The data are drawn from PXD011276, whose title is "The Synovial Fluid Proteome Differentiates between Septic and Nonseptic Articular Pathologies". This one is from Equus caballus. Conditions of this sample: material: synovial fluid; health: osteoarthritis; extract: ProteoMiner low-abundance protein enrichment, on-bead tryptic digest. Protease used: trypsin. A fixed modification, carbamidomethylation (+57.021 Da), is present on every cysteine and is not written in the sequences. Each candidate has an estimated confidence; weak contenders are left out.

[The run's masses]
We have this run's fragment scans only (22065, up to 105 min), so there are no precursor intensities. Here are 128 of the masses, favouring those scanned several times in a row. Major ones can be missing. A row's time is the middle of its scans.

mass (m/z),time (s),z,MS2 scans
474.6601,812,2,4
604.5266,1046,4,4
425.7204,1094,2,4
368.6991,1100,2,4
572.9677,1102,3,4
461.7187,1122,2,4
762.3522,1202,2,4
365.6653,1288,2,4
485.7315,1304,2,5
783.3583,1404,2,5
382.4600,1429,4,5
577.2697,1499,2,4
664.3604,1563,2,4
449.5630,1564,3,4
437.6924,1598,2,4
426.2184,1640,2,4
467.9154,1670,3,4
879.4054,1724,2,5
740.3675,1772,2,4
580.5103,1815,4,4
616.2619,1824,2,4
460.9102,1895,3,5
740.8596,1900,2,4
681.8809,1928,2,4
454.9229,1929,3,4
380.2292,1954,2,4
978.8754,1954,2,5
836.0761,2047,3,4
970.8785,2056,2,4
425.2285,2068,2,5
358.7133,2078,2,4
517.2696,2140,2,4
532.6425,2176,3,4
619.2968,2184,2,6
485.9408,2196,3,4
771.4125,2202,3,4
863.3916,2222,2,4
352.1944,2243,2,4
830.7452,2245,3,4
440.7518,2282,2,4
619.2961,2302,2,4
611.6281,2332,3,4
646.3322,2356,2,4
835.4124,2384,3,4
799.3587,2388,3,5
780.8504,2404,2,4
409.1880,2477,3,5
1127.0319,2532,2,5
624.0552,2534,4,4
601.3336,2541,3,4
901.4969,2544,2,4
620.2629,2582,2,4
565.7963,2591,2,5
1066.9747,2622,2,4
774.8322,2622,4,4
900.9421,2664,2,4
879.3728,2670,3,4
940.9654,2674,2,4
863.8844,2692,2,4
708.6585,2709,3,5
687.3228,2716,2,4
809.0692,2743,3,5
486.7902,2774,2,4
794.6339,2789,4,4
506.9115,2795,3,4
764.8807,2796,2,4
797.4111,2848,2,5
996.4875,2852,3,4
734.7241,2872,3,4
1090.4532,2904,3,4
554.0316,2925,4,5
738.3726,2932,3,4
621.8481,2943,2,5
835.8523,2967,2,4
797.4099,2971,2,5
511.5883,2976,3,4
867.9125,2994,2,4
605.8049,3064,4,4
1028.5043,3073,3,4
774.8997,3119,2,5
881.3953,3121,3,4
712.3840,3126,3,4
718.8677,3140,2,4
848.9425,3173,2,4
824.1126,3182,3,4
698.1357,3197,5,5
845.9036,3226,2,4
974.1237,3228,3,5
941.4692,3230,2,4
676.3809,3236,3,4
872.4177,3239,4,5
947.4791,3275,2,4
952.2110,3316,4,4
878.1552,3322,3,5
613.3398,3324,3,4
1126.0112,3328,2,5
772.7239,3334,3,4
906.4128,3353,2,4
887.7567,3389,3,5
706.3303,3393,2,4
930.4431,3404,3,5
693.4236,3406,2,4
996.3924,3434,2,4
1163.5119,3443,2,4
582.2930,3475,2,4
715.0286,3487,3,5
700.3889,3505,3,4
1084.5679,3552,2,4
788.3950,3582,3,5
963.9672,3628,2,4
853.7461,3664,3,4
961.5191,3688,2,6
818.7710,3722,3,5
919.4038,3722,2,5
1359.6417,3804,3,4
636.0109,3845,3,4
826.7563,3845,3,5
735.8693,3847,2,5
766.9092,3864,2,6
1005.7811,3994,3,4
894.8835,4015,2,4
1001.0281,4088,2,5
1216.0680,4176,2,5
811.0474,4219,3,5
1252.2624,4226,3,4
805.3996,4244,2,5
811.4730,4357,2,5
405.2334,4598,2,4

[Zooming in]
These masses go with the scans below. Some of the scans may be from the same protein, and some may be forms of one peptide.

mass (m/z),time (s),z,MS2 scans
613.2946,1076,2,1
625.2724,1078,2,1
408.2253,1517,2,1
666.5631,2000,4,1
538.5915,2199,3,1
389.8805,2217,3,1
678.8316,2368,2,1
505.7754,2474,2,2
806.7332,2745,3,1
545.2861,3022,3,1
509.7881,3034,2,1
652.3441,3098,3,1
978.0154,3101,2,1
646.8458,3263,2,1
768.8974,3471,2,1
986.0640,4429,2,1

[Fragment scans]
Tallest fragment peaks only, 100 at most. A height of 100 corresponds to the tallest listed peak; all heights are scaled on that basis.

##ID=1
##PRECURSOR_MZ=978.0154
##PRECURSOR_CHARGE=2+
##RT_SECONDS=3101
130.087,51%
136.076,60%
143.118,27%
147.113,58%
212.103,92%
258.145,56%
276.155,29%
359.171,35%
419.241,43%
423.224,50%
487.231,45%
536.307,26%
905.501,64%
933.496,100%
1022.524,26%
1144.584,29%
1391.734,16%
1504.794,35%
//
Assigned peaks:
mz,ion
147.113,y1
276.155,y2
423.224,y3
536.307,y4
1022.524,y8
419.241,b3
933.496,b9
1144.584,b11
130.087,y1-17
258.145,y2-18
905.501,a9
212.103,internal PN
359.171,internal PNF
487.231,internal PNFQ
136.076,immonium Y
Candidate: YVRPGGGFVPNFQLFEK
Probability: 0.90
Source protein: Glutathione peroxidase (GPX3, A0A9L0SW24)

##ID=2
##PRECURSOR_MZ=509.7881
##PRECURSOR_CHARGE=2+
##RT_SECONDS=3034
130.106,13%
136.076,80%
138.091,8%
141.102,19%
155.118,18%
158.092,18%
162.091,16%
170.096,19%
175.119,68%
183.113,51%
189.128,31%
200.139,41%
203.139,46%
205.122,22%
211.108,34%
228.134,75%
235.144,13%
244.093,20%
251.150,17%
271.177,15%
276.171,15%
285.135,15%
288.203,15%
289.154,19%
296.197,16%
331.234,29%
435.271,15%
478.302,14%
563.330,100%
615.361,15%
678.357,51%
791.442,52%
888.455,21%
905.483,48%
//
Assigned peaks:
mz,ion
175.119,y1
288.203,y2
435.271,y3
563.330,y4
678.357,y5
791.442,y6
905.483,y7
228.134,b2
158.092,y1-17
271.177,y2-17
888.455,y7-17
211.108,b2-17
200.139,a2
244.093,internal DQ
Candidate: INIDQFLR
Probability: 0.99
Source protein: Apolipoprotein B (APOB, A0A3Q2HRX3)

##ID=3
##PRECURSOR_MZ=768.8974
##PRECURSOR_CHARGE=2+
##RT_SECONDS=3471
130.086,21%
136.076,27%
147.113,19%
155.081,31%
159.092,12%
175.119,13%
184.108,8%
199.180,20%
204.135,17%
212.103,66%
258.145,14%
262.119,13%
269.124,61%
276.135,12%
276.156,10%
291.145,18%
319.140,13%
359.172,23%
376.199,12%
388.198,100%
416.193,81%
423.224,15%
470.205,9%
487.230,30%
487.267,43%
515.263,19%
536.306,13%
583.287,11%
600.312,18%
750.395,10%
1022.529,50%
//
Relative to scan 1, this peptide measures about 418.24 Da lighter. Recurring here: that scan's y1, y2, y3, y4 and y8. Shifted by that mass: that scan's b9 to 515.263 (b6 here).
Assigned peaks:
mz,ion
147.113,y1
276.156,y2
423.224,y3
536.306,y4
1022.529,y8
155.081,b2
212.103,b3
269.124,b4
416.193,b5
515.263,b6
130.086,y1-17
258.145,y2-18
184.108,a3
388.198,a5
487.267,a6
262.119,internal NF
276.135,internal FQ
319.140,internal GGGF
359.172,internal PNF
487.230,internal PNFQ
600.312,internal PNFQL
Candidate: PGGGFVPNFQLFEK
Probability: 0.99
Source protein: Glutathione peroxidase (GPX3, A0A9L0SW24)

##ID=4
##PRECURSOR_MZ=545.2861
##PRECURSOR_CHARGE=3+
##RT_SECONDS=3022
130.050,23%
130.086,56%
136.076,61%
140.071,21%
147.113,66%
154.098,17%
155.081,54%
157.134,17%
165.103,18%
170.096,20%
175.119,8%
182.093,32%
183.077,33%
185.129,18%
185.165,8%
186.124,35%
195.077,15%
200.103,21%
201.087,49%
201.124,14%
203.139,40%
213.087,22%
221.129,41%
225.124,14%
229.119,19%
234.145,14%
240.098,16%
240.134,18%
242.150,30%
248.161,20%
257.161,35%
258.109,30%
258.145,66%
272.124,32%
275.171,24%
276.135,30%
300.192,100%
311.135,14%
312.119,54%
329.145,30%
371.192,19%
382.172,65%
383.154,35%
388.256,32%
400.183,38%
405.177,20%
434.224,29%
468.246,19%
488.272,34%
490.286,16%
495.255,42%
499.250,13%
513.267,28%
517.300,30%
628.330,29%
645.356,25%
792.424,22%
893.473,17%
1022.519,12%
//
Assigned peaks:
mz,ion
147.113,y1
275.171,y2
388.256,y3
517.300,y4
645.356,y5
792.424,y6
893.473,y7
1022.519,y8
200.103,b2
329.145,b3
400.183,b4
513.267,b5
130.086,y1-17
257.161,y2-18
258.145,y2-17
628.330,y5-17
182.093,b2-18
183.077,b2-17
311.135,b3-18
312.119,b3-17
382.172,b4-18
383.154,b4-17
495.255,b5-18
157.134,internal AI-28
185.129,internal AI
201.087,internal AE
201.124,internal VE-28
229.119,internal VE
240.098,internal QE-18
242.150,internal LQ
258.109,internal QE
272.124,internal AEA
276.135,internal FQ
371.192,internal QEL
405.177,internal FQE
499.250,internal QELQ
Candidate: QAEAIVETFQELQK
Probability: 0.99
Source protein: Apolipoprotein B (APOB, A0A3Q2HRX3)

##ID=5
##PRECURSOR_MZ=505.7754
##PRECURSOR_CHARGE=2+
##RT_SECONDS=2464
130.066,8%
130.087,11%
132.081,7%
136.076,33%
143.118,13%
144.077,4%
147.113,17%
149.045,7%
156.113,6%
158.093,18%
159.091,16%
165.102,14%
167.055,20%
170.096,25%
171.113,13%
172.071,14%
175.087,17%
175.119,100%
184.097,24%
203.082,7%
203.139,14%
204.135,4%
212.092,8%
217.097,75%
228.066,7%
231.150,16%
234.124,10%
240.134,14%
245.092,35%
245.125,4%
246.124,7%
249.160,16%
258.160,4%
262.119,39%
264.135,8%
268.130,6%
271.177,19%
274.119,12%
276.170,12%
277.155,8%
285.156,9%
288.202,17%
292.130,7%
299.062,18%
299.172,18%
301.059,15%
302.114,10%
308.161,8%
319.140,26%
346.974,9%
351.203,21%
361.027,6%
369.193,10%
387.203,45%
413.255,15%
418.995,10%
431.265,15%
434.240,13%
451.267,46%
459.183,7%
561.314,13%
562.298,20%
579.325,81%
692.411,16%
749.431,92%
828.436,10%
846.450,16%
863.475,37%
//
Assigned peaks:
mz,ion
175.119,y1
288.202,y2
451.267,y3
579.325,y4
692.411,y5
749.431,y6
863.475,y7
262.119,b2
319.140,b3
158.093,y1-17
271.177,y2-17
434.240,y3-17
561.314,y4-18
562.298,y4-17
846.450,y7-17
245.092,b2-17
302.114,b3-17
234.124,a2
143.118,internal GL-28
144.077,internal NG-28
171.113,internal GL
172.071,internal NG
249.160,internal YL-28
264.135,internal QY-28
277.155,internal YL
285.156,internal NGL
292.130,internal QY
299.172,internal GLQ
136.076,immonium Y
Candidate: FNGLQYLR
Probability: 0.99
Source protein: Lumican (LUM, A0A9L0T021)

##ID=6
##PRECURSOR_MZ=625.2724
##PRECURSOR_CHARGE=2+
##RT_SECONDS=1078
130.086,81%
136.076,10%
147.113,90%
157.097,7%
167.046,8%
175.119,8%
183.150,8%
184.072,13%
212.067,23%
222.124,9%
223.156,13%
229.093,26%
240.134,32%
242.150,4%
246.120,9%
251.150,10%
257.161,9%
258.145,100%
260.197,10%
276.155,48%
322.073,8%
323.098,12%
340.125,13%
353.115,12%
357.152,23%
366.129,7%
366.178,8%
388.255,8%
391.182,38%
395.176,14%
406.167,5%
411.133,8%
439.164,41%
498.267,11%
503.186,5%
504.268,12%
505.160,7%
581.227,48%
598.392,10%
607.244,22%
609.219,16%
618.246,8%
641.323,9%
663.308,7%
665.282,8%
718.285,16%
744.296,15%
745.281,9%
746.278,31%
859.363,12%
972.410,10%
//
Assigned peaks:
mz,ion
147.113,y1
276.155,y2
391.182,y3
504.268,y4
641.323,y5
229.093,b2
357.152,b3
609.219,b5
746.278,b6
859.363,b7
130.086,y1-17
258.145,y2-18
212.067,b2-17
340.125,b3-17
581.227,a5
718.285,a6
223.156,internal HI-28
242.150,internal QI
251.150,internal HI
366.178,internal HID
505.160,internal D(+23.96)HID
Candidate: NNQIDHIDEK with an aluminium ion in place of three protons (+23.958 Da); the site is not settled
Probability: 0.90
Source protein: Lumican (LUM, A0A9L0T021)

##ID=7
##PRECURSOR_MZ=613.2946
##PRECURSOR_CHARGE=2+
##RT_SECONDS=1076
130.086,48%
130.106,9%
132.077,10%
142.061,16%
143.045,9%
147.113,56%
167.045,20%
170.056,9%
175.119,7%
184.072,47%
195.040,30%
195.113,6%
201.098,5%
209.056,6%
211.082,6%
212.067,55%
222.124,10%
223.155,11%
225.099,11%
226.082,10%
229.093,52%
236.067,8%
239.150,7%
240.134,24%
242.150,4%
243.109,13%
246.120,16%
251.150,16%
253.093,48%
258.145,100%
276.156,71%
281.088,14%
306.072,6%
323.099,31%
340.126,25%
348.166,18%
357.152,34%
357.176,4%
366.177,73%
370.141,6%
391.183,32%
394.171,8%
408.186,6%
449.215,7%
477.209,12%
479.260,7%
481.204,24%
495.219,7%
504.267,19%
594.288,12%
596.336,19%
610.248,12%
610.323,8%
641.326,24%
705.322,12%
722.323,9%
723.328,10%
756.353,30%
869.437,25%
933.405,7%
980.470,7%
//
Relative to scan 6, the neutral mass is about 23.96 Da lighter. Shared peaks include that scan's b2, b3, y1, y2, y3, y4 and y5. Shifted by that mass: scan 6's b6 to 722.323.
Assigned peaks:
mz,ion
147.113,y1
276.156,y2
391.183,y3
504.267,y4
641.326,y5
756.353,y6
869.437,y7
229.093,b2
357.152,b3
722.323,b6
130.086,y1-17
258.145,y2-18
980.470,y8-17
211.082,b2-18
212.067,b2-17
340.126,b3-17
933.405,b8-17
201.098,a2
223.155,internal HI-28
225.099,internal DH-28
242.150,internal QI
243.109,internal NQ
251.150,internal HI
253.093,internal DH
357.176,internal QID
366.177,internal IDH
479.260,internal IDHI
481.204,internal DHID
495.219,internal HIDE
Candidate: NNQIDHIDEK
Probability: 0.99
Source protein: Lumican (LUM, A0A9L0T021)

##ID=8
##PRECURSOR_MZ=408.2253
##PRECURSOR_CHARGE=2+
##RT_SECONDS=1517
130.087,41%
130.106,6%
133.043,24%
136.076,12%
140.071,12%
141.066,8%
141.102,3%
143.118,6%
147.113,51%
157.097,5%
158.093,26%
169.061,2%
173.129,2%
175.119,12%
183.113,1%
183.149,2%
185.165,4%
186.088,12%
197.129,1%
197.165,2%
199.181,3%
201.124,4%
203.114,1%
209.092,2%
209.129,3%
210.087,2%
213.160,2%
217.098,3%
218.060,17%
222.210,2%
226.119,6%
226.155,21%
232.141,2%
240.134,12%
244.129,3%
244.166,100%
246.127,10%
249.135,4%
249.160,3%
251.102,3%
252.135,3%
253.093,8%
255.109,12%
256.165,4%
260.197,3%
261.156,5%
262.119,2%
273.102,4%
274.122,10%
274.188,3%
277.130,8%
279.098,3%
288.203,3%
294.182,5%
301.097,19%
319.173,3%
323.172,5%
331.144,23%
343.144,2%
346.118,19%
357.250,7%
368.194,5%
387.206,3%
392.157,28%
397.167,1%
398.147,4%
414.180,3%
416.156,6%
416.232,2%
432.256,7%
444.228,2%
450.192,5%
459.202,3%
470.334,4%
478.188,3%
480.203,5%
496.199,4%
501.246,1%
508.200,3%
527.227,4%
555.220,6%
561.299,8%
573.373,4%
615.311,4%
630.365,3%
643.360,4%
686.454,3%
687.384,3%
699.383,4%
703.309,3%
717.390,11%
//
Assigned peaks:
mz,ion
147.113,y1
244.166,y2
357.250,y3
630.365,y6
186.088,b2
459.202,b5
130.087,y1-17
226.155,y2-18
169.061,b2-17
158.093,a2
256.165,internal AAL
274.122,internal MAA
331.144,internal QMA
387.206,internal MAAL
Candidate: GQMAALPK
Probability: 0.85
Source protein: Ubiquitin-conjugating enzyme E2Q-like protein 1 (UBE2QL1, A0A9L0SM98)

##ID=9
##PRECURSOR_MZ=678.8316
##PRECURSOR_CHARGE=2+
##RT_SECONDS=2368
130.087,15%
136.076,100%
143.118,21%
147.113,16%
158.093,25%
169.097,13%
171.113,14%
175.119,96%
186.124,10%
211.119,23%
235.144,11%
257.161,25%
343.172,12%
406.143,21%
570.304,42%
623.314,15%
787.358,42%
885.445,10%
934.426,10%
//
Assigned peaks:
mz,ion
175.119,y1
570.304,y4
885.445,y7
343.172,b3
787.358,b7
934.426,b8
158.093,y1-17
211.119,b2-17
Candidate: ARDESLDFFTR
Probability: 0.99
Source protein: Apolipoprotein B (APOB, A0A3Q2HRX3)

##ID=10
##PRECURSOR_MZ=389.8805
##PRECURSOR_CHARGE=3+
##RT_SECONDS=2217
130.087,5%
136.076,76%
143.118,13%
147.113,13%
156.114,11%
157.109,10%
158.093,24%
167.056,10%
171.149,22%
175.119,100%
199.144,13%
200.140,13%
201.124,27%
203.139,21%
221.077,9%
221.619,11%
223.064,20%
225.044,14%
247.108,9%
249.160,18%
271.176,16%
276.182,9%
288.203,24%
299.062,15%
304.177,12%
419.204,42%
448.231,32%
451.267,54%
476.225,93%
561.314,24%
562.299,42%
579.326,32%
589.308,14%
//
Against scan 5, this peptide measures about 157.08 Da heavier. The peaks in common include that scan's y1, y2, y3 and y4. Moved by the same mass: scan 5's b2 to 419.204 (b3 here), b3 to 476.225 (b4 here).
Assigned peaks:
mz,ion
175.119,y1
288.203,y2
451.267,y3
579.326,y4
304.177,b2
419.204,b3
476.225,b4
589.308,b5
157.109,y1-18
158.093,y1-17
271.176,y2-17
561.314,y4-18
562.299,y4-17
276.182,a2
448.231,a4
136.076,immonium Y
Candidate: RFN(+0.98)GLQYLR
Probability: 0.99
Source protein: Lumican (LUM, A0A9L0T021)

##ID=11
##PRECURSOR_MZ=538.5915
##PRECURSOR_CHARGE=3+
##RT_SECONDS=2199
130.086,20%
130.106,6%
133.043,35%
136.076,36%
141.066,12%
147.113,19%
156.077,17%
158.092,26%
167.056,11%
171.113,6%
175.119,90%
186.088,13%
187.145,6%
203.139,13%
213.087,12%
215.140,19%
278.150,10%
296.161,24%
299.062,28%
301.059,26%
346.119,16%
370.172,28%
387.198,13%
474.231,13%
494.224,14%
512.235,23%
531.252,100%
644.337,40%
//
Assigned peaks:
mz,ion
175.119,y1
387.198,y3
474.231,y4
531.252,y5
644.337,y6
186.088,b2
346.119,b3
370.172,y3-17
158.092,a2
171.113,internal LG
213.087,internal PD
278.150,internal PPT-18
296.161,internal PPT
512.235,internal PPTSE
133.043,immonium C(cam)
Candidate: NACPPTSELLGSPDR
Probability: 0.99
Source protein: Glutathione peroxidase (GPX3, A0A9L0SW24)

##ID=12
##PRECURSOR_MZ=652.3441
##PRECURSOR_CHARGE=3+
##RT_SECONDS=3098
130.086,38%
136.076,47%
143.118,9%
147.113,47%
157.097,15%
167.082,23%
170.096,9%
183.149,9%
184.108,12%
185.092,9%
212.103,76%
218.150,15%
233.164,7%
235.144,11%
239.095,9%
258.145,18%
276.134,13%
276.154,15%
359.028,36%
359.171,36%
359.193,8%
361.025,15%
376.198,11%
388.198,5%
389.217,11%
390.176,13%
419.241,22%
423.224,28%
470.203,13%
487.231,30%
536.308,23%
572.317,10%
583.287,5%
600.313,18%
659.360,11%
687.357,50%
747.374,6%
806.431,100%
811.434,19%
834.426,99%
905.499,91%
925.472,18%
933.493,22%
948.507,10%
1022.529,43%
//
Same neutral mass as scan 1, in a different charge state and at about the same time. Recurring here: scan 1's b3, b9, y1, y2, y3, y4 and y8.
Assigned peaks:
mz,ion
147.113,y1
276.154,y2
423.224,y3
536.308,y4
811.434,y6
925.472,y7
1022.529,y8
419.241,b3
687.357,b7
834.426,b8
933.493,b9
130.086,y1-17
258.145,y2-18
235.144,a2
659.360,a7
806.431,a8
905.499,a9
184.108,internal PN-28
212.103,internal PN
276.134,internal FQ
359.171,internal PNF
389.217,internal FQL
390.176,internal NFQ
487.231,internal PNFQ
600.313,internal PNFQL
136.076,immonium Y
Candidate: YVRPGGGFVPNFQLFEK
Probability: 0.99
Source protein: Glutathione peroxidase (GPX3, A0A9L0SW24)

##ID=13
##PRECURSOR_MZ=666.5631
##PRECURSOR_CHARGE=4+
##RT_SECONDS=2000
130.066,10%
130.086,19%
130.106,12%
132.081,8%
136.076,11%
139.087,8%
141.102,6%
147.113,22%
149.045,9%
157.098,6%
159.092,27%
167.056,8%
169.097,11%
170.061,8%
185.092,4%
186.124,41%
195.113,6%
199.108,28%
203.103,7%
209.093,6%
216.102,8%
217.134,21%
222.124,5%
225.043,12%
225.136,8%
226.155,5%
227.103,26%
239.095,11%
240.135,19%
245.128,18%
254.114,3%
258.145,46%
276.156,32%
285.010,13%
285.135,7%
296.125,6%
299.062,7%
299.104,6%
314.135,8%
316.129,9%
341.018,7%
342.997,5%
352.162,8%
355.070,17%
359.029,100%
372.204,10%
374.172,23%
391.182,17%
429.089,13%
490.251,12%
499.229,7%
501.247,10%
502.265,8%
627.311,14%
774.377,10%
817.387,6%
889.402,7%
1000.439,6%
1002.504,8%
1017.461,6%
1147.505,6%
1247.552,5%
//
Assigned peaks:
mz,ion
147.113,y1
276.156,y2
391.182,y3
490.251,y4
627.311,y5
774.377,y6
889.402,y7
1017.461,y8
1247.552,y10
186.124,b2
372.204,b3
501.247,b4
1002.504,b8
130.086,y1-17
258.145,y2-18
130.066,y2-17^2
1000.439,y8-17
169.097,b2-17
296.125,internal PES-18
314.135,internal PES
352.162,internal HVD
374.172,internal PFE
499.229,internal DFHV
502.265,internal EKPF
159.092,immonium W
Candidate: GKWEKPFEPESTTEQDFHVDEK
Probability: 0.99
Source protein: Serpin family A member 1 (SERPINA1, A0A5F5PRE7)

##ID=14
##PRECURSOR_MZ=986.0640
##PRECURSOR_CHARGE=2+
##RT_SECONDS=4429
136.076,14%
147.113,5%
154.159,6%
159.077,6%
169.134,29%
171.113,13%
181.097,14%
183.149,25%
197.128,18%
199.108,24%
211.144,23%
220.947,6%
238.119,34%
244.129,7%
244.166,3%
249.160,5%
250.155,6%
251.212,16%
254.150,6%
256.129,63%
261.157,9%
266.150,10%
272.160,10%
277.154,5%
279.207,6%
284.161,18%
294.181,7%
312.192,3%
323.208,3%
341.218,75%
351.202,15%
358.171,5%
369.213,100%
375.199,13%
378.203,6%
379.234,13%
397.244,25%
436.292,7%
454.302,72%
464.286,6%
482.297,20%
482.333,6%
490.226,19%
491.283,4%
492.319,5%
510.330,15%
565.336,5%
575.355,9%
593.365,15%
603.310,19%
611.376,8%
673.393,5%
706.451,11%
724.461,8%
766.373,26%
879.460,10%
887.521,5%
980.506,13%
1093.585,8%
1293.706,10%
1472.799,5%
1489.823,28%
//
Assigned peaks:
mz,ion
147.113,y1
261.157,y2
375.199,y3
490.226,y4
603.310,y5
766.373,y6
879.460,y7
980.506,y8
1093.585,y9
1293.706,y11
1489.823,y13
211.144,b2
312.192,b3
369.213,b4
482.297,b5
244.129,y2-17
358.171,y3-17
1472.799,y13-17
294.181,b3-18
351.202,b4-18
464.286,b5-18
183.149,a2
341.218,a4
454.302,a5
238.119,internal PTG-18
254.150,internal TGL-18
256.129,internal PTG
266.150,internal PVS-18
272.160,internal TGL
284.161,internal PVS
378.203,internal TLY
397.244,internal LPVS
491.283,internal LTLY
510.330,internal PVSLL
565.336,internal PTGLPV
611.376,internal PVSLLT
136.076,immonium Y
Candidate: LPTGLPVSLLTLYLDNNK
Probability: 0.99
Source protein: Lumican (LUM, A0A9L0T021)

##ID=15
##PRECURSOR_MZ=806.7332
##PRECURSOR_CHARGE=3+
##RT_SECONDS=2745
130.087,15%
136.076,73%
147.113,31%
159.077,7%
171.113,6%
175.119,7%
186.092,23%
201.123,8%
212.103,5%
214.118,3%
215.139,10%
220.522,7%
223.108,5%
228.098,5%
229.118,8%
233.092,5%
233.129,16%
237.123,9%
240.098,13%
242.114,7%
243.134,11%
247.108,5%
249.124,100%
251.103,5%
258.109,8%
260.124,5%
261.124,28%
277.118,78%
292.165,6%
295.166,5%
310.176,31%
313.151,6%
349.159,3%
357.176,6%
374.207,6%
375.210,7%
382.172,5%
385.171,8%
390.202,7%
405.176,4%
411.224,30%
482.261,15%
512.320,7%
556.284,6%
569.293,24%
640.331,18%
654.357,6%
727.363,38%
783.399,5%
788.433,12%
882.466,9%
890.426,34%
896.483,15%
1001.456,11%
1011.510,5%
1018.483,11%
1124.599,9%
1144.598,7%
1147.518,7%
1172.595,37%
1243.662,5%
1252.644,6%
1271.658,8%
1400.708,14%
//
Assigned peaks:
mz,ion
147.113,y1
310.176,y2
411.224,y3
482.261,y4
569.293,y5
640.331,y6
727.363,y7
890.426,y8
1018.483,y9
1147.518,y10
277.118,b2
390.202,b3
788.433,b6
1172.595,b10
1271.658,b11
1400.708,b12
130.087,y1-17
292.165,y2-18
1001.456,y9-17
249.124,a2
1144.598,a10
1243.662,a11
159.077,internal TG
201.123,internal EV-28
215.139,internal EL-28
223.108,internal YS-28
229.118,internal EV
233.092,internal YS-18
240.098,internal EQ-18
242.114,internal SAT-18
243.134,internal EL
251.103,internal YS
258.109,internal EQ
260.124,internal SAT
357.176,internal VEQ
385.171,internal PTGE
512.320,internal LELR
136.076,immonium Y
Candidate: FELELRPTGEVEQYSASATYK
Probability: 0.99
Source protein: Apolipoprotein B (APOB, A0A3Q2HRX3)

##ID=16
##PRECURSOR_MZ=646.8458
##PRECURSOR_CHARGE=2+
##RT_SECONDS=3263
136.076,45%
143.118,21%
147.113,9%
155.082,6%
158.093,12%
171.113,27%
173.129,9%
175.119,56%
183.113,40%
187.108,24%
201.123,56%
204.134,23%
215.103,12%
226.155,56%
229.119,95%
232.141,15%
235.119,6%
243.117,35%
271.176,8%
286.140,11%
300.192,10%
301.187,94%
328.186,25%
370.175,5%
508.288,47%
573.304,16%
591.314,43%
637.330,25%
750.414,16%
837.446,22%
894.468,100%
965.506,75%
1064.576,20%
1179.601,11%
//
Assigned peaks:
mz,ion
175.119,y1
508.288,y4
637.330,y5
750.414,y6
837.446,y7
894.468,y8
965.506,y9
1064.576,y10
1179.601,y11
229.119,b2
328.186,b3
158.093,y1-17
271.176,y2-17
201.123,a2
300.192,a3
143.118,internal VA-28
171.113,internal VA
187.108,internal DV-28
215.103,internal DV
286.140,internal DVA
136.076,immonium Y
Candidate: LDVAGSLEGYLR
Probability: 0.99
Source protein: Apolipoprotein B (APOB, A0A3Q2HRX3)

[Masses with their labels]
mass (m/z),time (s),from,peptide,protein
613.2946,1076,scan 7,NNQIDHIDEK,LUM
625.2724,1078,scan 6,"NNQIDHIDEK, carrying an aluminium ion in place of three protons (+23.958 Da) at an undetermined site",LUM
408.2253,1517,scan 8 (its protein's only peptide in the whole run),GQMAALPK,UBE2QL1 (rests on one peptide)
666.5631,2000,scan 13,GKWEKPFEPESTTEQDFHVDEK,SERPINA1
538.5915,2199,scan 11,NACPPTSELLGSPDR,GPX3
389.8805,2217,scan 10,RFN(+0.98)GLQYLR,LUM
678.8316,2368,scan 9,ARDESLDFFTR,APOB
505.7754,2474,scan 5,FNGLQYLR,LUM
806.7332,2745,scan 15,FELELRPTGEVEQYSASATYK,APOB
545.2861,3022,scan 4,QAEAIVETFQELQK,APOB
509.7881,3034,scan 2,INIDQFLR,APOB
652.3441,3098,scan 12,YVRPGGGFVPNFQLFEK,GPX3
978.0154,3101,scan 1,YVRPGGGFVPNFQLFEK,GPX3
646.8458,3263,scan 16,LDVAGSLEGYLR,APOB
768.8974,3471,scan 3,PGGGFVPNFQLFEK,GPX3
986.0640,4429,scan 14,LPTGLPVSLLTLYLDNNK,LUM

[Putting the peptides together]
- Scans 1, 3, 11 and 12: 3 peptides of Glutathione peroxidase (GPX3, A0A9L0SW24). These scans cover residues 128-144 and 161-175 of its 233 residues.
- Scans 2, 4, 9, 15 and 16: 5 peptides of Apolipoprotein B (APOB, A0A3Q2HRX3). These scans cover residues 316-329, 996-1016, 2096-2103, 3202-3212 and 3651-3662 of its 4562 residues.
- Scans 5, 6, 7, 10 and 14: 4 peptides of Lumican (LUM, A0A9L0T021). These scans cover residues 91-100, 215-232 and 243-251 of its 354 residues.